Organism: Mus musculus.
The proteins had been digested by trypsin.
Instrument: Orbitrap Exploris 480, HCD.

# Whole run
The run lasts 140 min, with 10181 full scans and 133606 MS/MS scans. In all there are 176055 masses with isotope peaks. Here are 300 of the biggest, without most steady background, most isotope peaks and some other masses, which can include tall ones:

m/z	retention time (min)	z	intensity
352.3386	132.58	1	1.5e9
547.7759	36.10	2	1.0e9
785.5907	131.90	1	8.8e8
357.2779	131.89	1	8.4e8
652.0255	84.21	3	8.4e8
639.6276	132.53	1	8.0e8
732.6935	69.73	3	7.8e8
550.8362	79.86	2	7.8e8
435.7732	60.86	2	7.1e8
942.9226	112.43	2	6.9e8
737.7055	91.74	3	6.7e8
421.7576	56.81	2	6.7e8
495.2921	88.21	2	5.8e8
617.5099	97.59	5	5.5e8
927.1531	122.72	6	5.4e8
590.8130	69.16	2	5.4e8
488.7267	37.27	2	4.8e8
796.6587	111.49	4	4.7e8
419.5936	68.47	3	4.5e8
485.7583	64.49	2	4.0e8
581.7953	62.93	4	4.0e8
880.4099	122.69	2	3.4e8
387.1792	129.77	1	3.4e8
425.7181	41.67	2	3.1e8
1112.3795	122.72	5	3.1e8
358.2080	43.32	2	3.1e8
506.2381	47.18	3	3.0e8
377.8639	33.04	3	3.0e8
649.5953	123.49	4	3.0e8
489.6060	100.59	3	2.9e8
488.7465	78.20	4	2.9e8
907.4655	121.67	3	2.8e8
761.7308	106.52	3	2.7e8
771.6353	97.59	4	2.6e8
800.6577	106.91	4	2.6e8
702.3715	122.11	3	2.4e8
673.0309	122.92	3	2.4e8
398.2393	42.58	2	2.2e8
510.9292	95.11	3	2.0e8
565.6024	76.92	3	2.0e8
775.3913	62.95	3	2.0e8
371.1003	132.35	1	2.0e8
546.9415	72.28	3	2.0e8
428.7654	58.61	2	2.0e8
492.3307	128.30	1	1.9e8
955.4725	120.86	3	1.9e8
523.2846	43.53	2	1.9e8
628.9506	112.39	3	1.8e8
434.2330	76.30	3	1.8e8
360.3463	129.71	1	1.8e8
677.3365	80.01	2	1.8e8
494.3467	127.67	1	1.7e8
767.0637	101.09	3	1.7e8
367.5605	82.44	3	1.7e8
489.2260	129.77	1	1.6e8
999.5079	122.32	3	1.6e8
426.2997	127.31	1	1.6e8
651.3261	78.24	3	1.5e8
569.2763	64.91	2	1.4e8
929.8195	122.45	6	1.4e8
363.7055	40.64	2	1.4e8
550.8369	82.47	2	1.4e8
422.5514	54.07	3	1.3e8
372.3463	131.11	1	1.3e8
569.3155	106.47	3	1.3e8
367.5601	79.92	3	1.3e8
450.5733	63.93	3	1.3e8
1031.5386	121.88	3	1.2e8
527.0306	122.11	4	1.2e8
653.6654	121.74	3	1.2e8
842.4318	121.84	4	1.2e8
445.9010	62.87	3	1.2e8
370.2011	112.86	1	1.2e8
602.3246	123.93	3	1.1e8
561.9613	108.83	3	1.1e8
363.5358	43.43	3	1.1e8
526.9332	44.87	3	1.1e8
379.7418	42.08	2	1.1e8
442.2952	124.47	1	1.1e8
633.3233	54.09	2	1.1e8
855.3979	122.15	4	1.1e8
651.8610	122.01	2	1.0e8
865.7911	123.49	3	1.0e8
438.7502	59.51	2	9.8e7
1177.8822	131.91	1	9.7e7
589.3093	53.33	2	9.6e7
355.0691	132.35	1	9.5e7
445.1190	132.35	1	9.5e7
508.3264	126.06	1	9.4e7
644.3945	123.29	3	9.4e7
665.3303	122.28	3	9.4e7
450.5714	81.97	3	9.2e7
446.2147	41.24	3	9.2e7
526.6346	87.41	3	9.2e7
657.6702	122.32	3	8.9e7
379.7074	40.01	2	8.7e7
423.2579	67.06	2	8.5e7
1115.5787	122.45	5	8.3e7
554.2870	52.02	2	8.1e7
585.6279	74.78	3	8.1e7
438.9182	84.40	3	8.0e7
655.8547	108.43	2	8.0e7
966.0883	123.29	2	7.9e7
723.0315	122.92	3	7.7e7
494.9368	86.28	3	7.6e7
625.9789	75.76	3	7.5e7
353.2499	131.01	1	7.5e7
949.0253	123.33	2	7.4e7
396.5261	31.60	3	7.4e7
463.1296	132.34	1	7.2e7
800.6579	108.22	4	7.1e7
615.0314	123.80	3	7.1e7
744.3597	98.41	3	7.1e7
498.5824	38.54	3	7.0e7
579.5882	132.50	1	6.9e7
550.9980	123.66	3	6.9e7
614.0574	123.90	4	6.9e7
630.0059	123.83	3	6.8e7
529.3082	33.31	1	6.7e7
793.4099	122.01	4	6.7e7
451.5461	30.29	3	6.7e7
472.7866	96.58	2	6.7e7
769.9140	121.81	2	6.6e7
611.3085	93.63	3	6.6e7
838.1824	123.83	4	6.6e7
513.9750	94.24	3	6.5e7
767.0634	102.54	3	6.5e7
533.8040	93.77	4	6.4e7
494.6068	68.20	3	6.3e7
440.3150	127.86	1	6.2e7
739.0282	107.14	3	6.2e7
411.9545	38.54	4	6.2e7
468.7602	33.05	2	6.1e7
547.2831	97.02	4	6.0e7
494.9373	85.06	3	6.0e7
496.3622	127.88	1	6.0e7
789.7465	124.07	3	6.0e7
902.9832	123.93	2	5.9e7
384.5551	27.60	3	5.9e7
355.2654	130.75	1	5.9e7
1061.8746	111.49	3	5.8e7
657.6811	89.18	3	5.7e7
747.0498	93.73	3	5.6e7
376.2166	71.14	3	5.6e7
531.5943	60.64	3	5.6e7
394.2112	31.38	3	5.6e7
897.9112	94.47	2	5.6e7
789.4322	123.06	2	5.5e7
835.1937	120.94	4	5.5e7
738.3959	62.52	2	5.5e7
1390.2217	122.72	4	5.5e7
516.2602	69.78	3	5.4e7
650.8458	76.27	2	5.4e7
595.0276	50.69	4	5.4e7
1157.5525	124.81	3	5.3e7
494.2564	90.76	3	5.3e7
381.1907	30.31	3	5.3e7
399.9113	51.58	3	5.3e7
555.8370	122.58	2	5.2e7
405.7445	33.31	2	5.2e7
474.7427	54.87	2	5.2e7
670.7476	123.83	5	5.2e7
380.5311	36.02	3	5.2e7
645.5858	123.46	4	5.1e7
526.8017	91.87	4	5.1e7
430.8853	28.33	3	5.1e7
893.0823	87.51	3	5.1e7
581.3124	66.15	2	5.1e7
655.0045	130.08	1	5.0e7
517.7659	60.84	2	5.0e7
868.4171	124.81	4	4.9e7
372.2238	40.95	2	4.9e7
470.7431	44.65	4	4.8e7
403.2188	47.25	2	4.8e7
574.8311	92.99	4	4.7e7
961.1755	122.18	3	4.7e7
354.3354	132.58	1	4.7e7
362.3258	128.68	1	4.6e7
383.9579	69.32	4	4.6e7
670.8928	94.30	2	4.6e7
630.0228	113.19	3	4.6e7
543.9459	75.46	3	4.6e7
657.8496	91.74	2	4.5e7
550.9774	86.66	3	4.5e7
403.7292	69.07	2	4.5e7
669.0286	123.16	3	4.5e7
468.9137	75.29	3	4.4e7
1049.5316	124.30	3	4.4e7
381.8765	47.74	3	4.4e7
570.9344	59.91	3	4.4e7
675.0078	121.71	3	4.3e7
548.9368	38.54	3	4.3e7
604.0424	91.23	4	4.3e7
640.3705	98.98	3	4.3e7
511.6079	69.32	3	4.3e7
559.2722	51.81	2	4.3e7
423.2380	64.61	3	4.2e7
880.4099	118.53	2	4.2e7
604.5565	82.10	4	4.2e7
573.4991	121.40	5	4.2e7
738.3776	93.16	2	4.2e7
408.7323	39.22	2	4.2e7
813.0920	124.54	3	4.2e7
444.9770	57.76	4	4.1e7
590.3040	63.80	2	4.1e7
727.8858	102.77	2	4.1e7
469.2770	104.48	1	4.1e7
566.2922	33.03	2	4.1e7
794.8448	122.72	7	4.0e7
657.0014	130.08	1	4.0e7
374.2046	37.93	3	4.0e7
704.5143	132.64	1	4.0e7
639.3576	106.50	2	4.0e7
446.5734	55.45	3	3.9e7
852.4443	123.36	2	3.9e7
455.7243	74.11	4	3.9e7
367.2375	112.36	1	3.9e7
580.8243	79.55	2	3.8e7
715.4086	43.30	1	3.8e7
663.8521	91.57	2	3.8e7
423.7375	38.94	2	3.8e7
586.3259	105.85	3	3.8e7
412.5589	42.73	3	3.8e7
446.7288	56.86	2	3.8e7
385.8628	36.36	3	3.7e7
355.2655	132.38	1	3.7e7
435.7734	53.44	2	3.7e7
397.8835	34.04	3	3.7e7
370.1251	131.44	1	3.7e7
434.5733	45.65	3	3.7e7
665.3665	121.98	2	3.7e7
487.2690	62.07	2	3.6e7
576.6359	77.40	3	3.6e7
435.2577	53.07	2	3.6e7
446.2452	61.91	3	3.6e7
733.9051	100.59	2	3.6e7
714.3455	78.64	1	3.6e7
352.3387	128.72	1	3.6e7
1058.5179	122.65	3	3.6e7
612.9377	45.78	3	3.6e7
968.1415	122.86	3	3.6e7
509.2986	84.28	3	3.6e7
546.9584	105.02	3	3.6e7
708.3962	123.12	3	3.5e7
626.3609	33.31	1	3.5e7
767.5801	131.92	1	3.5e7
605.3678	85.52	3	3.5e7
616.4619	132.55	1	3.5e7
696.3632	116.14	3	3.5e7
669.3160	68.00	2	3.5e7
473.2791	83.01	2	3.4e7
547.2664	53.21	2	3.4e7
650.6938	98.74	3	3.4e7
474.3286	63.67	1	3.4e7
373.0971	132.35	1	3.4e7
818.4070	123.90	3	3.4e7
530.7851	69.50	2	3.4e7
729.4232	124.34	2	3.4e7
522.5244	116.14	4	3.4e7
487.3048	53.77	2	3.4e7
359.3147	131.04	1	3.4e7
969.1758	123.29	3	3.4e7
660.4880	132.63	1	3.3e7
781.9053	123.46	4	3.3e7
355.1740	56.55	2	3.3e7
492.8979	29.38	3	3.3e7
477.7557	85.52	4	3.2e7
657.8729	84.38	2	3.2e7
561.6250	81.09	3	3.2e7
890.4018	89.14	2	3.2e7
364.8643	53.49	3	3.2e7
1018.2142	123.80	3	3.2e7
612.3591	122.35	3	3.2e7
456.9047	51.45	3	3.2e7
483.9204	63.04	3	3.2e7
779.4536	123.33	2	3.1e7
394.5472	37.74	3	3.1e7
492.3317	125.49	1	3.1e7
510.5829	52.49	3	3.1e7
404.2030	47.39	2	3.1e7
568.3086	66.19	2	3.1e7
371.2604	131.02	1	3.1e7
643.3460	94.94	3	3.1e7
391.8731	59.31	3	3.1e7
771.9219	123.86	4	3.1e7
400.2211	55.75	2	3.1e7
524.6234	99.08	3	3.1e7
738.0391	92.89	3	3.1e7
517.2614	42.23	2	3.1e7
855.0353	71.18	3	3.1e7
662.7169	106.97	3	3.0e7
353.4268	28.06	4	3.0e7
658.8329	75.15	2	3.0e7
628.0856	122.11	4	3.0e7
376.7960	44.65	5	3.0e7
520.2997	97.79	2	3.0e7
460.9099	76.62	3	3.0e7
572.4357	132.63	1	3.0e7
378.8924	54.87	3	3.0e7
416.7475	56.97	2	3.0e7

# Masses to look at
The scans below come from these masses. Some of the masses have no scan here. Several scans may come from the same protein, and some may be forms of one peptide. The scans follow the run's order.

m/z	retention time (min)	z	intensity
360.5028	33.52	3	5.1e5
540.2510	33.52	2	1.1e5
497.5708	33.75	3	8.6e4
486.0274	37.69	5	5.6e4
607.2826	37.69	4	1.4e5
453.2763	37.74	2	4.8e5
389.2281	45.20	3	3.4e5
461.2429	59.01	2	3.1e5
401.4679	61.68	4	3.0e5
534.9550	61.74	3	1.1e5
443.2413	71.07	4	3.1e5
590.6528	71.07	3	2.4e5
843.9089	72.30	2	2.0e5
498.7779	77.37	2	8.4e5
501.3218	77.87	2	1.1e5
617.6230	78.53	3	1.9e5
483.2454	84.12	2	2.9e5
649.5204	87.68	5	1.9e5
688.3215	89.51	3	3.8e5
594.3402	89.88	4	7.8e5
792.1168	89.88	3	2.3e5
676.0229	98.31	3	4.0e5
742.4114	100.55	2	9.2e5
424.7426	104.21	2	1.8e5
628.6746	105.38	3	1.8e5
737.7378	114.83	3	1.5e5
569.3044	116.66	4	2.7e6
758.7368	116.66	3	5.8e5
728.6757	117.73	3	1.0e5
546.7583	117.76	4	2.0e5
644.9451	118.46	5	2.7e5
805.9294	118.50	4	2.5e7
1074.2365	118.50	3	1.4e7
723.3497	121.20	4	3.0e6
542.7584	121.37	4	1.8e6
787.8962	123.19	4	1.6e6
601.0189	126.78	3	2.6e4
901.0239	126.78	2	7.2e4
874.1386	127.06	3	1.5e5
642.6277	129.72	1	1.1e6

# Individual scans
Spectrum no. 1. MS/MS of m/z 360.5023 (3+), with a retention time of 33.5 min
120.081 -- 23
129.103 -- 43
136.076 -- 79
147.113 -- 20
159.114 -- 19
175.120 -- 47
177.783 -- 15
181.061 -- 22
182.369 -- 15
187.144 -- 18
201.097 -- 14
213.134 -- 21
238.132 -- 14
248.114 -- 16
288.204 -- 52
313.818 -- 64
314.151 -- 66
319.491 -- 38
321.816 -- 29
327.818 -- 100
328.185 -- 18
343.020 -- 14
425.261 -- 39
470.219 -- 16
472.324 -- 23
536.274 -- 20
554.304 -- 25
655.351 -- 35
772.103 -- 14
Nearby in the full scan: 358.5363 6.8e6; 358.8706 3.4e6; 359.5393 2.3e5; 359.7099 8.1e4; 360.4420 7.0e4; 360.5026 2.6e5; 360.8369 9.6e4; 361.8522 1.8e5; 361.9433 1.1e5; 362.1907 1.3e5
Ions assigned:
- 175.120: y1
- 288.204: y2
- 425.261: y3
- 213.134: y3^2
- 554.304: y4
- 655.351: y5
- 136.076: immonium Y
Leading candidate: NM[Oxidation]YTEHLR
Reliability: confident, 99%

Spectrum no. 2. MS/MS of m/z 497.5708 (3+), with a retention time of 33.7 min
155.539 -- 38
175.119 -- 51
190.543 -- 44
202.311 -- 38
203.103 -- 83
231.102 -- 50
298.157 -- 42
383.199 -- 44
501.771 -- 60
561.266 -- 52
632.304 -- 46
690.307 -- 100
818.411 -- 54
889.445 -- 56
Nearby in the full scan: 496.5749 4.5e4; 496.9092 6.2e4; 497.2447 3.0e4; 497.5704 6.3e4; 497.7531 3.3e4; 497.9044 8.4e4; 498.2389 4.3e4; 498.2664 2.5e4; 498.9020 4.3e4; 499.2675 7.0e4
Ions assigned:
- 175.119: y1
- 561.266: y4
- 690.307: y5
- 818.411: y6
- 889.445: y7
- 501.771: y8^2
- 231.102: b2
- 203.103: a2
Leading candidate: TEEELAKEEQER
Reliability: confident, 99%

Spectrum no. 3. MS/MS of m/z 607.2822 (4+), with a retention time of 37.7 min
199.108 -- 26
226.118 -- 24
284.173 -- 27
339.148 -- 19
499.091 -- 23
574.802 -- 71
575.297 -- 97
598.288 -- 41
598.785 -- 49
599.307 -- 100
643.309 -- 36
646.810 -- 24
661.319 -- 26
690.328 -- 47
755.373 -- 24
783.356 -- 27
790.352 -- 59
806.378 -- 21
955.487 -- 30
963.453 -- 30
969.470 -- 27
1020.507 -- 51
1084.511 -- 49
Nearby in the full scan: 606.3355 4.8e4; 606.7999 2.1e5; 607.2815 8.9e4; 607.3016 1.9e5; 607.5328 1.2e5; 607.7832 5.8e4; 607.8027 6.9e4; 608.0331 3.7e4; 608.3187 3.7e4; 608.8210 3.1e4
Ions assigned:
- 284.173: y2
- 963.453: y8
- 646.810: y11^2
- 690.328: y12^2
- 783.356: y14^2
- 661.319: b7
- 790.352: b8
- 199.108: b2-NH3
- 643.309: b7-H2O
Leading candidate: KSDTTAGEAGESSELHQVDAEHK
Reliability: probable, 90%

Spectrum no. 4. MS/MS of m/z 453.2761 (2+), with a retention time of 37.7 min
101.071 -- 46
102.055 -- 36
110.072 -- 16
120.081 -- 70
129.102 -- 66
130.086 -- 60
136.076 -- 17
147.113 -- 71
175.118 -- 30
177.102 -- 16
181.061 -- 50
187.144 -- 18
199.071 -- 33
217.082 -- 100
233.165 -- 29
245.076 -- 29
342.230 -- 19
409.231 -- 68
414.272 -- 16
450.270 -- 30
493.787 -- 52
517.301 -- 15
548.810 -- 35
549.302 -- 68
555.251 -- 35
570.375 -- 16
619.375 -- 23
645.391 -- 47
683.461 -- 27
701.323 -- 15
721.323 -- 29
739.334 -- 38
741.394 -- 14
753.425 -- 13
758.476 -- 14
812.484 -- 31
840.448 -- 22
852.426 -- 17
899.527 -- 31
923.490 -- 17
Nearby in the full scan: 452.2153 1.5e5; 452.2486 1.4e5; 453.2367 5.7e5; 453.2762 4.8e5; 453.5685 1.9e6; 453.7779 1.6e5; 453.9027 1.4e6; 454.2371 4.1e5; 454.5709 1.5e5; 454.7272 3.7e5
Ions assigned:
- 147.113: y1
- 517.301: y4
- 645.391: y5
- 758.476: y6
- 129.102: y1-H2O
- 130.086: y1-NH3
- 233.165: a2
- 101.071: immonium Q
- 102.055: immonium E
- 120.081: immonium F
Leading candidate: FLKEQIK
Reliability: confident, 98%

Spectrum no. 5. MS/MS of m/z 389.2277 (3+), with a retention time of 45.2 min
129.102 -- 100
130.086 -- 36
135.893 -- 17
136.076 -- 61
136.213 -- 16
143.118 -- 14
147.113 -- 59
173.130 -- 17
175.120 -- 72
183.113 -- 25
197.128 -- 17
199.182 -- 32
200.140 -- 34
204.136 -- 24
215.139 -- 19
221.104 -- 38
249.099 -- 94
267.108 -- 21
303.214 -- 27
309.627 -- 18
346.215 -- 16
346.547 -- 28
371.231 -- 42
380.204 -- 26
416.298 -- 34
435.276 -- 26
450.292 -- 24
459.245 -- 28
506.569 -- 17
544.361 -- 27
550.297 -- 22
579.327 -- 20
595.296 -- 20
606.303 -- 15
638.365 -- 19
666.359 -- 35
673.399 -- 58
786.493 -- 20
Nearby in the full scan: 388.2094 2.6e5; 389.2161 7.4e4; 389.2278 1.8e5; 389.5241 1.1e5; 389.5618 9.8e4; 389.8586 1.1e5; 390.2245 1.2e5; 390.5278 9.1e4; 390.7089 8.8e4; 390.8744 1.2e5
Ions assigned:
- 175.120: y1
- 303.214: y2
- 416.298: y3
- 544.361: y4
- 673.399: y5
- 786.493: y6
- 450.292: y7^2
- 346.215: y8^3
- 267.108: b2
- 200.140: y3-NH3^2
- 249.099: b2-H2O
Leading candidate: EHILEQLKR
Reliability: confident, 99%

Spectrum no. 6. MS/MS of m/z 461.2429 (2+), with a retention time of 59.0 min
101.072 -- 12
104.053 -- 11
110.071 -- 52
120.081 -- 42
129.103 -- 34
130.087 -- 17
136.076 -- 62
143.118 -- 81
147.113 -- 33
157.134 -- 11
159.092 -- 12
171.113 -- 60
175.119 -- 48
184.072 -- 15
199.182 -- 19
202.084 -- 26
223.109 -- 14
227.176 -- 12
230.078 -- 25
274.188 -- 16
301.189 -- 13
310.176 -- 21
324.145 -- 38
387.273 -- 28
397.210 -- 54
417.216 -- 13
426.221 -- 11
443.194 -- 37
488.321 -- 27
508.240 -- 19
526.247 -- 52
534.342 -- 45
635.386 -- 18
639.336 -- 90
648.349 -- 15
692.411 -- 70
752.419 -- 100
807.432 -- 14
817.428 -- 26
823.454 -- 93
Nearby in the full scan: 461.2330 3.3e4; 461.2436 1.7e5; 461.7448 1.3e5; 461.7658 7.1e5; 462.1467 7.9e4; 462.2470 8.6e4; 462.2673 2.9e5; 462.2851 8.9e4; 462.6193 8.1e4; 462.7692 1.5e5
Ions assigned:
- 175.119: y1
- 274.188: y2
- 387.273: y3
- 534.342: y4
- 635.386: y5
- 692.411: y6
- 807.432: y7
- 230.078: b2
- 202.084: a2
- 120.081: immonium F
Leading candidate: NDGTFLVR
Reliability: confident, 99%
Another precursor seems to contribute: VAIIESYK (2+), giving y1 147.113, b2 171.113, y2 310.176, y3 397.210, y5 639.336, y6 752.419, y7 823.454

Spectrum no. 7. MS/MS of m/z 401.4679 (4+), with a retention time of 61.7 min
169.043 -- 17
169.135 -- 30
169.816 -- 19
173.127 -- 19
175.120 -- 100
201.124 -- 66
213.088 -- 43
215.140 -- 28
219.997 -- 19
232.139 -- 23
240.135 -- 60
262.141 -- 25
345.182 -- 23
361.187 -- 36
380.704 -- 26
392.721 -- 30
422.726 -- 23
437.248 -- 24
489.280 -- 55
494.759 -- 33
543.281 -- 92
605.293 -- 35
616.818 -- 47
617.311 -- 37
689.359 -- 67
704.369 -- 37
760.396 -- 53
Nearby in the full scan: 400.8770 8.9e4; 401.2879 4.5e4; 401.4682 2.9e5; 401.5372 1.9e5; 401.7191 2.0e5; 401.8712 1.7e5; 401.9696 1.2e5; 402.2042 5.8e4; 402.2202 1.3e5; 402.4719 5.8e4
Ions assigned:
- 175.120: y1
- 232.139: y2
- 361.187: y3
- 489.280: y4
- 689.359: y6
- 345.182: y6^2
- 760.396: y7
- 380.704: y7^2
- 437.248: y8^2
- 494.759: y9^2
- 543.281: y10^2
- 616.818: y11^2
- 215.140: a2
- 213.088: int(PD)
Leading candidate: LEKFPDLAAEKEGR
Reliability: confident, 99%

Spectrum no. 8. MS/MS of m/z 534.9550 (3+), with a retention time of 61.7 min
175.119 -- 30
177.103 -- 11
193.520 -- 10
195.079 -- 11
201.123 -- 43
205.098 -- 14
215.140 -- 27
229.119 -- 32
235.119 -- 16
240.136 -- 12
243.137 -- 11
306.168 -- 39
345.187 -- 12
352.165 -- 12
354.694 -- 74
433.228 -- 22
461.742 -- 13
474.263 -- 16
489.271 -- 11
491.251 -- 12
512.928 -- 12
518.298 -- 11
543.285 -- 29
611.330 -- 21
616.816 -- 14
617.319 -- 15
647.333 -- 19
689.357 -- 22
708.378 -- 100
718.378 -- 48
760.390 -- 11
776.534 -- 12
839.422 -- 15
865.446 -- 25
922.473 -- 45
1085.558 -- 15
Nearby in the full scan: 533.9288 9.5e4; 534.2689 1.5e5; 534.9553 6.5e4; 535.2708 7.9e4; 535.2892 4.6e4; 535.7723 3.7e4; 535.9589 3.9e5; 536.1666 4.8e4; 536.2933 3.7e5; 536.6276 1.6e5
Same neutral mass as scan 7, at another charge and at about the same time. Shared peaks include scan 7's y1, y4, y6, y6^2, y7, y10^2 and y11^2.
Ions assigned:
- 175.119: y1
- 489.271: y4
- 689.357: y6
- 345.187: y6^2
- 760.390: y7
- 1085.558: y10
- 543.285: y10^2
- 616.816: y11^2
- 243.137: b2
- 518.298: b4
- 215.140: a2
- 617.319: y11^2 iso1
Leading candidate: LEKFPDLAAEKEGR
Reliability: confident, 99%

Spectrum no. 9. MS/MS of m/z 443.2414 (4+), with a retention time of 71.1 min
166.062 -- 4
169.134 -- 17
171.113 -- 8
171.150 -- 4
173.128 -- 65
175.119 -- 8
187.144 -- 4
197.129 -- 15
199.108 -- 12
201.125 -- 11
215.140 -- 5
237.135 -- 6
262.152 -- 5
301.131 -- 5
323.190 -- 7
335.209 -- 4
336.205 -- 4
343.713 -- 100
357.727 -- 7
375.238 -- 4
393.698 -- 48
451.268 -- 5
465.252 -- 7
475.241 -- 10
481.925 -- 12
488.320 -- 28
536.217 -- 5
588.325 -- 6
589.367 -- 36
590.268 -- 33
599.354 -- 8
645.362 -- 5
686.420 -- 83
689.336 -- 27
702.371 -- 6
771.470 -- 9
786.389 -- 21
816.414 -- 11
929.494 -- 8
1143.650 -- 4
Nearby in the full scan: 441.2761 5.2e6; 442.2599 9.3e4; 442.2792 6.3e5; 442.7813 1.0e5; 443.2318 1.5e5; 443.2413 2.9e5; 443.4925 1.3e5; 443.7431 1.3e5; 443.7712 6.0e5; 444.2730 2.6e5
Ions assigned:
- 175.119: y1
- 451.268: y3
- 588.325: y4
- 702.371: y5
- 816.414: y6
- 929.494: y7
- 465.252: y7^2
- 481.925: y11^3
Leading candidate: GAVVHYTILNNHIYR
Reliability: probable, 90%

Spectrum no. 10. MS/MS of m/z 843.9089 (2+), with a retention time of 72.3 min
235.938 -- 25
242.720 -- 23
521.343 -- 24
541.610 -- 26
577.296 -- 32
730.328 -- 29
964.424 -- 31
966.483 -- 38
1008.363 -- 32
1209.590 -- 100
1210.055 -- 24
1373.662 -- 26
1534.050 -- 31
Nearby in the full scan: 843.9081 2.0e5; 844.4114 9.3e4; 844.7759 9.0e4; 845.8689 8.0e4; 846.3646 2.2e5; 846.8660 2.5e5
Ions assigned:
- 521.343: y4
- 966.483: y8
- 1209.590: y10
- 964.424: b8
Leading candidate: ISNYGWDQSDKFVK
Reliability: probable, 90%

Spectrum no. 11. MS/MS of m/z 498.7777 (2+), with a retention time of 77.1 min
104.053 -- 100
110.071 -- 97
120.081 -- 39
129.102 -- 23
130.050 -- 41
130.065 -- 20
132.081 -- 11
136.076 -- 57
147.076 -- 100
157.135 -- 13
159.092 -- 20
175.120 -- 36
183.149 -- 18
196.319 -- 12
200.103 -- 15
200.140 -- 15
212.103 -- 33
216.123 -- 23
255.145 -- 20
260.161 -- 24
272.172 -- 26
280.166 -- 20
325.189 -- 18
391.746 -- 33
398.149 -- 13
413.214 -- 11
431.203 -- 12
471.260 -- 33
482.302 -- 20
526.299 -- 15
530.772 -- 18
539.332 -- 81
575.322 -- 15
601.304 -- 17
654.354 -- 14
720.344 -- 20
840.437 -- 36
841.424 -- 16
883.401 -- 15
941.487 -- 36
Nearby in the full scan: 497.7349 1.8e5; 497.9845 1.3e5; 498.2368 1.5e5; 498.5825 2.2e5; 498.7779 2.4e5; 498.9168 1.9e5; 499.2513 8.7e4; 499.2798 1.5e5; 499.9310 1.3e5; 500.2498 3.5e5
Ions assigned:
- 175.120: y1
- 272.172: y2
- 471.260: y5
- 654.354: b7
- 255.145: y2-NH3
Leading candidate: ESLVPGAAPR
Reliability: probable, 90%

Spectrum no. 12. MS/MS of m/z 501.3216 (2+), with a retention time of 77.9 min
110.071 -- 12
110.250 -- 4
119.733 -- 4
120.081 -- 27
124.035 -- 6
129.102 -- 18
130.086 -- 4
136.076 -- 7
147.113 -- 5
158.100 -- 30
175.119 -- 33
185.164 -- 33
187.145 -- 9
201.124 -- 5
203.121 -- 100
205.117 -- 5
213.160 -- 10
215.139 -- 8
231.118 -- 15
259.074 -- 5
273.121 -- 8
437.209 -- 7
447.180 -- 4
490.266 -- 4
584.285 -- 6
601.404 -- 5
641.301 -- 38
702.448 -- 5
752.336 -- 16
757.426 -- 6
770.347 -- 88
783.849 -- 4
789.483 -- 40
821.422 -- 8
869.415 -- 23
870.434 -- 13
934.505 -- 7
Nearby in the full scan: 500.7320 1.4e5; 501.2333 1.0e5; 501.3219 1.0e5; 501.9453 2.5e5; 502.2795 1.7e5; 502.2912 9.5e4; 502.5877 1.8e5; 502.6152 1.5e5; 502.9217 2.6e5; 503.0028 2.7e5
Ions assigned:
- 175.119: y1
- 601.404: y5
- 702.448: y6
- 789.483: y7
- 213.160: b2
- 185.164: a2
Leading candidate: LVSTSIIIR
Reliability: probable, 85%
Another precursor seems to contribute: MVEGFFDR (2+), giving b2 231.118, y4 584.285, y5 641.301, y6 770.347, y7 869.415

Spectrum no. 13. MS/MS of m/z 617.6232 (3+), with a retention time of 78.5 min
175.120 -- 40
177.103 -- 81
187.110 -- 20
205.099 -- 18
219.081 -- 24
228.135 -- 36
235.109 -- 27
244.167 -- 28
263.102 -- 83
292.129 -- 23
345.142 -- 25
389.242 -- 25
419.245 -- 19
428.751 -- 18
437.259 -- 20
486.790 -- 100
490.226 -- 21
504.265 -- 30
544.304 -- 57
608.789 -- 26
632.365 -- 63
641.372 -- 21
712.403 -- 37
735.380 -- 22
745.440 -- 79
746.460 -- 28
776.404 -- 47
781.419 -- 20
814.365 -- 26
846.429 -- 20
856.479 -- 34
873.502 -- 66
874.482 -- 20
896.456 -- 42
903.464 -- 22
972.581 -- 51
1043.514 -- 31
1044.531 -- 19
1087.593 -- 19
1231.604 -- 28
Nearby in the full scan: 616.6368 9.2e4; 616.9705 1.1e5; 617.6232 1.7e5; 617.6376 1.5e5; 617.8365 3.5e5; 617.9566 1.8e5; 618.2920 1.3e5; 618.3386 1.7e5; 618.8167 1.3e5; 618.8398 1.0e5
Ions assigned:
- 175.120: y1
- 781.419: y6
- 896.456: y7
- 1043.514: y8
- 1231.604: y10
- 205.099: b2
- 292.129: b3
- 177.103: a2
Leading candidate: GFSEGAASTFDYSLKDR
Reliability: probable, 90%

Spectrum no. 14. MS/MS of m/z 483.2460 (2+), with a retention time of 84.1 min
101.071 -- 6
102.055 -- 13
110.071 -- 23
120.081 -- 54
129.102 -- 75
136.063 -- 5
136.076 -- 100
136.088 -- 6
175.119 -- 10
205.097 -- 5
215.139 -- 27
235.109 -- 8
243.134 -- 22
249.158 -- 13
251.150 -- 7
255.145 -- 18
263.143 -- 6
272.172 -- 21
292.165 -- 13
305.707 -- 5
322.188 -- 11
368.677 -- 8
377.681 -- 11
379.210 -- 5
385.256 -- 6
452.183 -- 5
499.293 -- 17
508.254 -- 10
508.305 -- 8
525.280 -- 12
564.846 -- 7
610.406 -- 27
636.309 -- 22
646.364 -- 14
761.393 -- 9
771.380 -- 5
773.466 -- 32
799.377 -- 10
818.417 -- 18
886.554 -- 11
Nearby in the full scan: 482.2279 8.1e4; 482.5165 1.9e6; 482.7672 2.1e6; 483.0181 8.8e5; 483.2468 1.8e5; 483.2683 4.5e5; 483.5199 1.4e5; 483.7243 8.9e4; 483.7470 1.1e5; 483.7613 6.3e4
Ions assigned:
- 175.119: y1
- 272.172: y2
- 385.256: y3
- 499.293: y4
- 646.364: y5
- 761.393: y6
- 818.417: y7
- 205.097: b2
- 255.145: y2-NH3
- 120.081: immonium F
Leading candidate: FGDFNLPR
Reliability: confident, 99%

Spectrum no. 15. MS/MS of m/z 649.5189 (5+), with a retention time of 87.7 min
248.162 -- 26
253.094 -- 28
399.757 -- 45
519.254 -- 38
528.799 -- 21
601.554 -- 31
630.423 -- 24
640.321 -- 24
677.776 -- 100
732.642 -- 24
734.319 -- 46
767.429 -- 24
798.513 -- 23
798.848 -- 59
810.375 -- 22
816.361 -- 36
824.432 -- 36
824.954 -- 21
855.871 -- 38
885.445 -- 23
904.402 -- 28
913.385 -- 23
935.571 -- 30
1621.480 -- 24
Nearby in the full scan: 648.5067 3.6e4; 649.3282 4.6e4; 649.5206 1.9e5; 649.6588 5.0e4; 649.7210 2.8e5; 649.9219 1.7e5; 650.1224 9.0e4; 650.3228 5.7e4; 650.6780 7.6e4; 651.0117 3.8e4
Ions assigned:
- 248.162: y2
- 630.423: y6
- 798.513: y8
- 399.757: y8^2
- 935.571: y9
- 767.429: y14^2
- 253.094: b2
- 677.776: b11^2
- 734.319: b12^2
- 798.848: b13^2
- 855.871: b14^2
- 732.642: b18^3
Leading candidate: HDESLQDDREEIENNAYHIHPAGIVLTK
Reliability: probable, 90%

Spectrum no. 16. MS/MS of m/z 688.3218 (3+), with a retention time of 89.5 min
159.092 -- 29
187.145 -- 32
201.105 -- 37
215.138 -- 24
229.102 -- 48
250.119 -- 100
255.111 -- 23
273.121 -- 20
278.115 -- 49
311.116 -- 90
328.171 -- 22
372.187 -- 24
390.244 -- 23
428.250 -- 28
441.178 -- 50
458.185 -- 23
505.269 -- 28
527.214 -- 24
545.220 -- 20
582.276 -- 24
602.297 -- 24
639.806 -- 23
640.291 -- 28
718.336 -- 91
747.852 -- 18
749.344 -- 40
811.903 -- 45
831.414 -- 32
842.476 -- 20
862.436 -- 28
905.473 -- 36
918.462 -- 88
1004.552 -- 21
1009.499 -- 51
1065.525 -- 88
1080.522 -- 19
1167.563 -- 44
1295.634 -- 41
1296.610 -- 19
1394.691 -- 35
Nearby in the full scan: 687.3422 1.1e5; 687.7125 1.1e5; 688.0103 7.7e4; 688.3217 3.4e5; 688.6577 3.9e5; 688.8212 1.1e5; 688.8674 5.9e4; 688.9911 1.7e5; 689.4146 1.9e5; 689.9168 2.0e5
Ions assigned:
- 390.244: y3
- 505.269: y4
- 749.344: y6
- 862.436: y7
- 1009.499: y8
- 1080.522: y9
- 1167.563: y10
- 1295.634: y11
- 1394.691: y12
- 811.903: y14^2
- 278.115: b2
- 441.178: b3
- 602.297: y5-H2O
- 639.806: y11-NH3^2
- 1296.610: b11-H2O
- 250.119: a2
- 201.105: int(PM-CO)
- 229.102: int(PM)
- 328.171: int(PMV)
Leading candidate: NYYPMVQSAFIEDDKSR
Reliability: confident, 99%

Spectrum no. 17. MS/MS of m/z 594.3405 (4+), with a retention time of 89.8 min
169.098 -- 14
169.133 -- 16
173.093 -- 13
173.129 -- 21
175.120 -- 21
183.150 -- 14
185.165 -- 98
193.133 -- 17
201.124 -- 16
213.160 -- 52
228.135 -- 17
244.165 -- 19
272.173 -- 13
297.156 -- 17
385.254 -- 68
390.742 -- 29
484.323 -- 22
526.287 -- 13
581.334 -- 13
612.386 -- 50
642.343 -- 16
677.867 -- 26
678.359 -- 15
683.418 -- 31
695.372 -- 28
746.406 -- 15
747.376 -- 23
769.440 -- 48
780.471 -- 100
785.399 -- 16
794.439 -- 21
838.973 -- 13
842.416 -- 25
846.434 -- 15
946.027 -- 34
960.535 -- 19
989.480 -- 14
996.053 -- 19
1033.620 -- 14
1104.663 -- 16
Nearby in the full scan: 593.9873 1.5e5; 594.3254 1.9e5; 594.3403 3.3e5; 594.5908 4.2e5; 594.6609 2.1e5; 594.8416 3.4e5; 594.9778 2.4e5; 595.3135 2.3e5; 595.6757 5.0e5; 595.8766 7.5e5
Ions assigned:
- 175.120: y1
- 385.254: y3
- 193.133: y3^2
- 484.323: y4
- 612.386: y5
- 683.418: y6
- 780.471: y7
- 390.742: y7^2
- 1033.620: y10
- 1104.663: y11
- 838.973: y16^2
- 213.160: b2
- 946.027: b19^2
- 581.334: b6-H2O
- 794.439: b8-H2O
- 185.165: a2
- 169.098: int(PA)
- 173.093: int(AT)
- 173.129: int(TV-CO)
- 201.124: int(TV)
- 297.156: int(PAQ)
Leading candidate: VLATVDVNLAHHAGPVPAQVPLR
Reliability: probable, 90%
Another precursor seems to contribute: VAGHSLGYGFVNYVTAK (3+), giving b3 228.135, y6 695.372, b8 785.399, b9 842.416

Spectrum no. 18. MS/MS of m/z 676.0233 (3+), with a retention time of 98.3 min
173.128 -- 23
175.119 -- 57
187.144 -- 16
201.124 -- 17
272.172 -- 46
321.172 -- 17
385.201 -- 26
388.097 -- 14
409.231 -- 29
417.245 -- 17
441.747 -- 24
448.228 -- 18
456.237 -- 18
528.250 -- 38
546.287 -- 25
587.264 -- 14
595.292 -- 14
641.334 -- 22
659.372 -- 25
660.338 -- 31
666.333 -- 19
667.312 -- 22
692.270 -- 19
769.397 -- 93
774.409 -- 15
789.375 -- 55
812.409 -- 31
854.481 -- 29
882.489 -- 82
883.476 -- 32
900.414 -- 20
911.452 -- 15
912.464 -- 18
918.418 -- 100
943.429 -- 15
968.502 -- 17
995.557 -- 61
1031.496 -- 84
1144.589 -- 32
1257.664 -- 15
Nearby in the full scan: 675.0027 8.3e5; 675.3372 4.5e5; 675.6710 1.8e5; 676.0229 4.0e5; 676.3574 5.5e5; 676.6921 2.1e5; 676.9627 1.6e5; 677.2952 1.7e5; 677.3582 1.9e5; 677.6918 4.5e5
Ions assigned:
- 175.119: y1
- 417.245: y3
- 660.338: y5
- 789.375: y6
- 918.418: y7
- 1031.496: y8
- 1144.589: y9
- 1257.664: y10
- 528.250: b4
- 641.334: b5
- 321.172: b5^2
- 769.397: b6
- 385.201: b6^2
- 882.489: b7
- 441.747: b7^2
- 995.557: b8
- 900.414: y7-H2O
- 854.481: a7
Leading candidate: RQDQLQLLIEEQDLER
Reliability: confident, 99%

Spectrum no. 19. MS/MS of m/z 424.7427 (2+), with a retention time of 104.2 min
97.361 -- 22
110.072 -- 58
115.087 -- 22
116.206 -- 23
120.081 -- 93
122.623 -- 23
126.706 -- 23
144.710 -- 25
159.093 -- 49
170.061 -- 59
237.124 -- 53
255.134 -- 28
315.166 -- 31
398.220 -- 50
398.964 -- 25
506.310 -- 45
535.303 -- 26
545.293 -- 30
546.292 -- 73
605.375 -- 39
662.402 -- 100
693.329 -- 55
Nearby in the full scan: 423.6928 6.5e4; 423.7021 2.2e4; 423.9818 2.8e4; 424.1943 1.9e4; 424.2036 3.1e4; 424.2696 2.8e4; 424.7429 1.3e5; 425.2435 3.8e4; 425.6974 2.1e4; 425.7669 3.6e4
Ions assigned:
- 506.310: y4
- 605.375: y5
- 662.402: y6
- 120.081: immonium F
- 159.093: immonium W
Leading candidate: WGVALFR
Reliability: probable, 85%

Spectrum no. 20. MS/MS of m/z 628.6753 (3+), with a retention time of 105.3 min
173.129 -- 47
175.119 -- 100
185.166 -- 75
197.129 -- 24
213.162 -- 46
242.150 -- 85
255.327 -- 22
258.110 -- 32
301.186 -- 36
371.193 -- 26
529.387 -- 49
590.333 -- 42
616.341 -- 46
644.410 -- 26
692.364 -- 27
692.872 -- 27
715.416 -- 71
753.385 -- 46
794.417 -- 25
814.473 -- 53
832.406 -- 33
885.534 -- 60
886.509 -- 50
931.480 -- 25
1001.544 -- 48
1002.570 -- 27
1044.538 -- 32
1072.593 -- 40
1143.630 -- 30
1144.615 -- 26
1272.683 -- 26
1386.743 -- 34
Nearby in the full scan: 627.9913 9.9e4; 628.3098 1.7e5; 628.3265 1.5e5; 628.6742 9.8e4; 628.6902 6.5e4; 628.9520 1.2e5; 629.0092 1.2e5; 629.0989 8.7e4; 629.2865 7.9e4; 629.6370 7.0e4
Ions assigned:
- 175.119: y1
- 529.387: y4
- 644.410: y5
- 1072.593: y9
- 1143.630: y10
- 1272.683: y11
- 242.150: b2
- 371.193: b3
- 692.364: y12-NH3^2
- 794.417: b7-H2O
- 258.110: int(AAD)
Leading candidate: LQELQEAADELDLKLR
Reliability: confident, 99%

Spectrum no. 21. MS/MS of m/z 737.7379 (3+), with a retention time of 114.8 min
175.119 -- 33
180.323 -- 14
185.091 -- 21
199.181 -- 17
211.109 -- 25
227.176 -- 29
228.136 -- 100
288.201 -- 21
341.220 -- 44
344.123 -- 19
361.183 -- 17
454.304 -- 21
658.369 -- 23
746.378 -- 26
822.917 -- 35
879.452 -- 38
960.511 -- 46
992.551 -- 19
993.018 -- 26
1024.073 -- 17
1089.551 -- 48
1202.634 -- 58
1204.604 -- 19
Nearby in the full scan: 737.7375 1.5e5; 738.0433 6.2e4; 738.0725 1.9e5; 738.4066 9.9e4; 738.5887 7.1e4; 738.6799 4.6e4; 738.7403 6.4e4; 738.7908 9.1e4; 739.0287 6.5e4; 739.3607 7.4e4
Ions assigned:
- 175.119: y1
- 361.183: y3
- 746.378: y6
- 960.511: y8
- 1089.551: y9
- 1202.634: y10
- 822.917: y15^2
- 879.452: y16^2
- 992.551: y18^2
- 228.136: b2
- 341.220: b3
- 454.304: b4
- 211.109: b2-NH3
- 199.181: int(LL-CO)
- 227.176: int(LL)
Leading candidate: VQLLLNGGDVLETLQEKGER
Reliability: confident, 99%

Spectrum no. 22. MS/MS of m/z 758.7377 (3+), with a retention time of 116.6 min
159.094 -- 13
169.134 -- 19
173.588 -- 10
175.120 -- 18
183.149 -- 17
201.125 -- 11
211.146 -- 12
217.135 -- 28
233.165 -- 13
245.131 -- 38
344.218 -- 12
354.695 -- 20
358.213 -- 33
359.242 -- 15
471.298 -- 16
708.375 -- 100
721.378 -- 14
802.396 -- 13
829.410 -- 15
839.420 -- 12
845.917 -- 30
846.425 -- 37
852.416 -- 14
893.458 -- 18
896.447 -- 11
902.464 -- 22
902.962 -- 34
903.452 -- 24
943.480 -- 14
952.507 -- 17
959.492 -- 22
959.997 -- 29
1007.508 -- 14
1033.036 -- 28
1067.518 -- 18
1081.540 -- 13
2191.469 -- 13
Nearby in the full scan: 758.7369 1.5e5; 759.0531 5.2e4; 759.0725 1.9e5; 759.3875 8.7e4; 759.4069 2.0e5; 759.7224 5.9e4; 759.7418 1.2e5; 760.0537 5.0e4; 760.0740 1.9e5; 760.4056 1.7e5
Ions assigned:
- 175.120: y1
- 359.242: y3
- 708.375: y6
- 354.695: y6^2
- 839.420: y7
- 952.507: y8
- 1067.518: y9
- 802.396: y14^2
- 845.917: y15^2
- 902.464: y16^2
- 211.146: b2
- 358.213: b3
- 471.298: b4
- 893.458: y16-H2O^2
- 183.149: a2
- 201.125: int(LS)
- 217.135: int(PF-CO)
- 245.131: int(PF)
- 846.425: y15^2 iso1
- 902.962: y16^2 iso1
Leading candidate: IPFLLSGTSYKDLMPHDLAR
Reliability: confident, 99%

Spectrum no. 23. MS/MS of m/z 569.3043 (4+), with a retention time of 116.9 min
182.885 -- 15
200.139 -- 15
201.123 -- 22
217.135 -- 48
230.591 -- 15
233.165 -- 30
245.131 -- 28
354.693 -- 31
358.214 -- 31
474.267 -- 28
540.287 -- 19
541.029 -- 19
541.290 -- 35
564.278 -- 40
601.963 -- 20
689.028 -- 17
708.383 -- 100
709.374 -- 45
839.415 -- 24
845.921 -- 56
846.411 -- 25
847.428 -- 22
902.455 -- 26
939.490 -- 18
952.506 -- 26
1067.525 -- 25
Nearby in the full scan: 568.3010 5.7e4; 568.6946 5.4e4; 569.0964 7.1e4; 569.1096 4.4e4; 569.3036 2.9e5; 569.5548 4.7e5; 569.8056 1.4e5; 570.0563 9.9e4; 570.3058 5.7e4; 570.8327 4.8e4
Same neutral mass as scan 22, at another charge and at about the same time. The peaks in common include scan 22's b3, y6, y6^2, y7, y8, y9, y15^2 and y16^2.
Ions assigned:
- 474.267: y4
- 708.383: y6
- 354.693: y6^2
- 839.415: y7
- 952.506: y8
- 1067.525: y9
- 845.921: y15^2
- 564.278: y15^3
- 902.455: y16^2
- 601.963: y16^3
- 358.214: b3
- 201.123: int(LS)
- 217.135: int(LM-CO)
- 245.131: int(LM)
Leading candidate: IPFLLSGTSYKDLMPHDLAR
Reliability: probable, 90%

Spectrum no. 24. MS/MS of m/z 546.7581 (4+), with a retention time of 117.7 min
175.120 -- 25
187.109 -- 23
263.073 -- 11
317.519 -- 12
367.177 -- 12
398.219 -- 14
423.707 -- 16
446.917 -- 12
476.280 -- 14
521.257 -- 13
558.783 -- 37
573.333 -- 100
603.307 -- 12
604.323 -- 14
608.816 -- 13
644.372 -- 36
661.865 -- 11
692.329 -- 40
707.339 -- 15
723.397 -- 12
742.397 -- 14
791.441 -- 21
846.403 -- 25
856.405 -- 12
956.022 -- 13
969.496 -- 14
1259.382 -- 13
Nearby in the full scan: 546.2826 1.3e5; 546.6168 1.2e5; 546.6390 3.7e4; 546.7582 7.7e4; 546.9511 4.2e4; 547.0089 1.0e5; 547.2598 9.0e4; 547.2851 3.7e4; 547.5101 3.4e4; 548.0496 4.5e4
Ions assigned:
- 175.120: y1
- 604.323: y4
- 856.405: y6
- 969.496: y7
- 558.783: y8^2
- 846.403: y13^2
- 707.339: b6
Leading candidate: YDVDTLDM[Oxidation]VFLDHWKDR
Reliability: probable, 90%

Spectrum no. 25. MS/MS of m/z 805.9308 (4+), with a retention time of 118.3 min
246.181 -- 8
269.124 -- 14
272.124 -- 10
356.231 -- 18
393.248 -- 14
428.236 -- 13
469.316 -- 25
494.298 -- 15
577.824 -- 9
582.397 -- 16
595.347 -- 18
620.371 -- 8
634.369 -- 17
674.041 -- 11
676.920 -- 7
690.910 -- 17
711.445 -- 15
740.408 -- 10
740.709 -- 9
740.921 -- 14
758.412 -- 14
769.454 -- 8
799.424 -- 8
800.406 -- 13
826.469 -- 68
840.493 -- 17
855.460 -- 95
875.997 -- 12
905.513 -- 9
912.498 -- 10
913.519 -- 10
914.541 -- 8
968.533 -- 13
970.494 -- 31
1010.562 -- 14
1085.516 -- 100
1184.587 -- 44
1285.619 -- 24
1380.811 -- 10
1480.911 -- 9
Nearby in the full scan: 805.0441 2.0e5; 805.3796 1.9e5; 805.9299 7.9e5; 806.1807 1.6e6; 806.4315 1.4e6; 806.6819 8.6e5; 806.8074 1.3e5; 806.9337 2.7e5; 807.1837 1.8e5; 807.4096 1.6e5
Ions assigned:
- 246.181: y2
- 393.248: y3
- 494.298: y4
- 595.347: y5
- 758.412: y6
- 855.460: y7
- 428.236: y7^2
- 970.494: y8
- 1085.516: y9
- 1184.587: y10
- 1285.619: y11
- 356.231: b3
- 469.316: b4
- 582.397: b5
- 711.445: b6
- 840.493: b7
- 577.824: b10^2
- 634.369: b11^2
- 1380.811: b12
- 690.910: b12^2
- 826.469: b15^2
- 875.997: b16^2
- 968.533: b18^2
- 740.408: y6-H2O
- 1010.562: b19-NH3^2
- 272.124: int(VGD)
Leading candidate: KNIILEEGKEILVGDVGQTVDDPYTTFVK
Reliability: confident, 99%

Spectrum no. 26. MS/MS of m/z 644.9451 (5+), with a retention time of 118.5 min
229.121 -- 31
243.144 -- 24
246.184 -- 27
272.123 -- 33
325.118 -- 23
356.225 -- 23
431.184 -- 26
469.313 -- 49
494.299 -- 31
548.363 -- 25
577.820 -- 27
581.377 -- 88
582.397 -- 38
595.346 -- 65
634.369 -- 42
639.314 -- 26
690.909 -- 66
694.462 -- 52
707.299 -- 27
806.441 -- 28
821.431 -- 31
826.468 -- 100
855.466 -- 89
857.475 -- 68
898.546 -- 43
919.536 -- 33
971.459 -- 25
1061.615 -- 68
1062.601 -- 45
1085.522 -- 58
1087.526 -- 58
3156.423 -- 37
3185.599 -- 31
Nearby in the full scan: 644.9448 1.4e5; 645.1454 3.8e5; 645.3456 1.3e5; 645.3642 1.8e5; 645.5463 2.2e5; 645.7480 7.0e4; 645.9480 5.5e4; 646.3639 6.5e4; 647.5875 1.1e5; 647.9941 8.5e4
Same neutral mass as scan 25, in a different charge state and at about the same time. Shared peaks include scan 25's b11^2, b12^2, b15^2, y2, y4, y5, y7 and y9.
Ions assigned:
- 246.184: y2
- 494.299: y4
- 595.346: y5
- 855.466: y7
- 1085.522: y9
- 243.144: b2
- 356.225: b3
- 469.313: b4
- 582.397: b5
- 577.820: b10^2
- 634.369: b11^2
- 690.909: b12^2
- 826.468: b15^2
- 272.123: int(VGD)
Leading candidate: KNIILEEGKEILVGDVGQTVDDPYTTFVK
Reliability: probable, 90%

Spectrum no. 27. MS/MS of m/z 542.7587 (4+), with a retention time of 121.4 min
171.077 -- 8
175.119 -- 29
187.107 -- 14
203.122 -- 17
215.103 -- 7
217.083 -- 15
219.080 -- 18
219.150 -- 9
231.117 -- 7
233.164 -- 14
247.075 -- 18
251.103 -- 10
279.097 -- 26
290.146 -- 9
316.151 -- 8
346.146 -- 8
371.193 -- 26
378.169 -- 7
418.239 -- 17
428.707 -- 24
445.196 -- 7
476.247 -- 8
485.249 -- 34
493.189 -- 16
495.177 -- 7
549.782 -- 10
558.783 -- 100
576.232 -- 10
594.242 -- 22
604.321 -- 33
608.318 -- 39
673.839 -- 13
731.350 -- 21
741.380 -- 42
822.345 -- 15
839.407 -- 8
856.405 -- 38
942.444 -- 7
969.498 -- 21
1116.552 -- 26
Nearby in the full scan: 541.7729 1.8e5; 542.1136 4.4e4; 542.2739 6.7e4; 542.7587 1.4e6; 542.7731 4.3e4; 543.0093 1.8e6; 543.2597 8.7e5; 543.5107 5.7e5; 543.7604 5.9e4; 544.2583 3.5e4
Relative to scan 24, the neutral mass is about 16.00 Da lighter. The peaks in common include scan 24's y1, y4, y6, y7 and y8^2.
Ions assigned:
- 175.119: y1
- 290.146: y2
- 418.239: y3
- 604.321: y4
- 741.380: y5
- 371.193: y5^2
- 856.405: y6
- 428.707: y6^2
- 969.498: y7
- 485.249: y7^2
- 1116.552: y8
- 558.783: y8^2
- 608.318: y9^2
- 673.839: y10^2
- 731.350: y11^2
- 279.097: b2
- 378.169: b3
- 493.189: b4
- 594.242: b5
- 822.345: b7
- 476.247: y7-H2O^2
- 549.782: y8-H2O^2
- 576.232: b5-H2O
- 251.103: a2
- 187.107: int(DV-CO)
- 203.122: int(MV-CO)
- 215.103: int(DV)
- 217.083: int(DT)
- 219.080: int(DM-CO)
- 231.117: int(MV)
- 247.075: int(DM)
- 316.151: int(VDT)
- 346.146: int(DMV)
- 445.196: int(DTLD)
Leading candidate: YDVDTLDMVFLDHWKDR
Reliability: confident, 99%

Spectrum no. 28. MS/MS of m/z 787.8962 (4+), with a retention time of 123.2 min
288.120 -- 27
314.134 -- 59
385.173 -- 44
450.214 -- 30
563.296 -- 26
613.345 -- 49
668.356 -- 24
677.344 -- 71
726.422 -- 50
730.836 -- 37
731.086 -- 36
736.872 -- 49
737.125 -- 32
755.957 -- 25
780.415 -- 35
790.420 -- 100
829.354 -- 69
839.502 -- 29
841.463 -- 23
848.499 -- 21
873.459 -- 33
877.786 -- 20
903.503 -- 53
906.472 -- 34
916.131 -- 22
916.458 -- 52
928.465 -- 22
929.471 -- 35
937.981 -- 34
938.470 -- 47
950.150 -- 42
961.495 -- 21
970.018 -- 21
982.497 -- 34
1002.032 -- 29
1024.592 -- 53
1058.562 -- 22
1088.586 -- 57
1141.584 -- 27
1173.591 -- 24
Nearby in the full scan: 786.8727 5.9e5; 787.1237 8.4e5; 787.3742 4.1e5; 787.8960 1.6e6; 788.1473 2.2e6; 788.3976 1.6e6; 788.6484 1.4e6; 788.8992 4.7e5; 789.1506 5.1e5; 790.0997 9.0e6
Ions assigned:
- 450.214: y3
- 563.296: y4
- 677.344: y5
- 790.420: y6
- 903.503: y7
- 1088.586: y9
- 780.415: y13^2
- 873.459: y14^2
- 937.981: y15^2
- 1002.032: y16^2
- 668.356: y16^3
- 1058.562: y17^2
- 1173.591: y19^2
- 877.786: y22^3
- 916.131: y23^3
- 736.872: y25^4
- 613.345: y5-CH4SO
- 726.422: y6-CH4SO
- 1024.592: y9-CH4SO
- 929.471: y15-NH3^2
- 288.120: int(TDA)
- 314.134: int(PTD)
- 385.173: int(PTDA)
- 737.125: y25^4 iso1
- 916.458: y23^3 iso1
Leading candidate: GFPTDATLDDIKEWLDDKGQILNIQM[Oxidation]R
Reliability: confident, 99%

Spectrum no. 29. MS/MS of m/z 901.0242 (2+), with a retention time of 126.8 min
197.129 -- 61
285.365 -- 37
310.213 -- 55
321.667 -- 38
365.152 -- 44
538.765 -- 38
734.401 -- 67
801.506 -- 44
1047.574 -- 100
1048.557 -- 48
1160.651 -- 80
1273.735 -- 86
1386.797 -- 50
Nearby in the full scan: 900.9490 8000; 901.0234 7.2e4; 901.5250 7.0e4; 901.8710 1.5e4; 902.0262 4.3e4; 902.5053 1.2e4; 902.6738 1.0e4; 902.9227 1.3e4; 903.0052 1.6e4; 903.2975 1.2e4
Ions assigned:
- 734.401: y5
- 1047.574: y8
- 1160.651: y9
- 1273.735: y10
- 197.129: int(PV)
- 310.213: int(PVL)
Leading candidate: AFPVLLLDVVPWYLR
Reliability: probable, 90%

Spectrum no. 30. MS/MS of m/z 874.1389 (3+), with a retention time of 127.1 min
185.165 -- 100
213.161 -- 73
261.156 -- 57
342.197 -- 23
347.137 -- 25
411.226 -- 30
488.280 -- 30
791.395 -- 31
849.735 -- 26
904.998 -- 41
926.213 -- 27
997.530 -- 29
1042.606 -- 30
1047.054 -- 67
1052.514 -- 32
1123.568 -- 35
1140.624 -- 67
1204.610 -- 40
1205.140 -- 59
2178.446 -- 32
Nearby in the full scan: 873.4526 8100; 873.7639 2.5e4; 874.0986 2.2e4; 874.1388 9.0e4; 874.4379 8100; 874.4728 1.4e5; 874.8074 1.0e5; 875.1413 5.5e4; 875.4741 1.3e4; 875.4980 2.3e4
Ions assigned:
- 261.156: y2
- 488.280: y4
- 791.395: y13^2
- 997.530: y17^2
- 1047.054: y18^2
- 1204.610: y21^2
- 213.161: b2
- 342.197: b3
- 411.226: b4-H2O
- 185.165: a2
Leading candidate: VLESVVADLLNRFLGDYVENLNK
Reliability: probable, 90%

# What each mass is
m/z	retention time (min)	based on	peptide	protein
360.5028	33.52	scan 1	NM[Oxidation]YTEHLR	Man2b2
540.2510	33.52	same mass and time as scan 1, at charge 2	NM[Oxidation]YTEHLR	Man2b2
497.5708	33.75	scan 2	TEEELAKEEQER	Nop14
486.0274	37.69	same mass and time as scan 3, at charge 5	KSDTTAGEAGESSELHQVDAEHK	Ehbp1l1
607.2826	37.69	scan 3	KSDTTAGEAGESSELHQVDAEHK	Ehbp1l1
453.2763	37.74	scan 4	FLKEQIK	Ssb
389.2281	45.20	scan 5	EHILEQLKR	Vps13c
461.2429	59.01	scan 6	NDGTFLVR	Poglut3
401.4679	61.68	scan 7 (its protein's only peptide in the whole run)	LEKFPDLAAEKEGR	Ccdc25 (rests on one peptide)
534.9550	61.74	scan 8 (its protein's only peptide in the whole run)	LEKFPDLAAEKEGR	Ccdc25 (rests on one peptide)
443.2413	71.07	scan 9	GAVVHYTILNNHIYR	Poglut3
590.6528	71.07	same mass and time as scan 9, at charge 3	GAVVHYTILNNHIYR	Poglut3
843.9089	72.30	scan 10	ISNYGWDQSDKFVK	Cacybp
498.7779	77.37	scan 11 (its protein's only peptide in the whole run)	ESLVPGAAPR	Cyp1b1 (rests on one peptide)
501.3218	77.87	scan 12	LVSTSIIIR	Vps13c
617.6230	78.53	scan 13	GFSEGAASTFDYSLKDR	Vps13c
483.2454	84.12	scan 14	FGDFNLPR	Ssb
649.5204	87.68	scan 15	HDESLQDDREEIENNAYHIHPAGIVLTK	Nup98
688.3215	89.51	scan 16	NYYPMVQSAFIEDDKSR	Man2b2
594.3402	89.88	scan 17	VLATVDVNLAHHAGPVPAQVPLR	Ehbp1l1
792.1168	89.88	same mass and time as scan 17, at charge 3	VLATVDVNLAHHAGPVPAQVPLR	Ehbp1l1
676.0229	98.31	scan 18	RQDQLQLLIEEQDLER	Ehbp1l1
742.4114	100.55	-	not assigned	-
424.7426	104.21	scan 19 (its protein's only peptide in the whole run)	WGVALFR	Uncharacterized protein (Q9D4U9) (rests on one peptide)
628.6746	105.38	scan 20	LQELQEAADELDLKLR	Dmd
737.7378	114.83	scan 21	VQLLLNGGDVLETLQEKGER	Gclc
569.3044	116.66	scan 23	IPFLLSGTSYKDLMPHDLAR	Hadhb
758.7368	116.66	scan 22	IPFLLSGTSYKDLMPHDLAR	Hadhb
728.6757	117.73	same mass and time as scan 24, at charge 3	YDVDTLDM[Oxidation]VFLDHWKDR	Comt
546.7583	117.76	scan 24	YDVDTLDM[Oxidation]VFLDHWKDR	Comt
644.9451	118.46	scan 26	KNIILEEGKEILVGDVGQTVDDPYTTFVK	Cfl1
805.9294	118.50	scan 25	KNIILEEGKEILVGDVGQTVDDPYTTFVK	Cfl1
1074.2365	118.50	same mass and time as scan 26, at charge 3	KNIILEEGKEILVGDVGQTVDDPYTTFVK	Cfl1
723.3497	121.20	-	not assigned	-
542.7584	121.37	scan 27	YDVDTLDMVFLDHWKDR	Comt
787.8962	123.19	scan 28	GFPTDATLDDIKEWLDDKGQILNIQM[Oxidation]R	Ssb
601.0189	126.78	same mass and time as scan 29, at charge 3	AFPVLLLDVVPWYLR	Pigt
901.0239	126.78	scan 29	AFPVLLLDVVPWYLR	Pigt
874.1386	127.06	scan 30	VLESVVADLLNRFLGDYVENLNK	Vps13c
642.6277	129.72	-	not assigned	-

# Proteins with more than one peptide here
- Scans 1 and 16: 2 peptides of Epididymis-specific alpha-mannosidase (Man2b2, O54782). These scans cover residues 433-440 and 764-780 of its 1018 residues.
- Scans 3, 17 and 18: 3 peptides of EH domain-binding protein 1-like protein 1 (Ehbp1l1, Q99MS7). These scans cover residues 112-134, 401-423 and 1614-1629 of its 1716 residues.
- Scans 4, 14 and 28: 3 peptides of Lupus La protein homolog (Ssb, P32067). These scans cover residues 25-32, 35-41 and 117-143 of its 415 residues.
- Scans 5, 12, 13 and 30: 4 peptides of Intermembrane lipid transfer protein VPS13C (Vps13c, Q8BX70). These scans cover residues 2-24, 272-280, 535-543 and 2400-2416 of its 3748 residues.
- Scans 6 and 9: 2 peptides of Protein O-glucosyltransferase 3 (Poglut3, G5E897). These scans cover residues 91-98 and 187-201 of its 503 residues.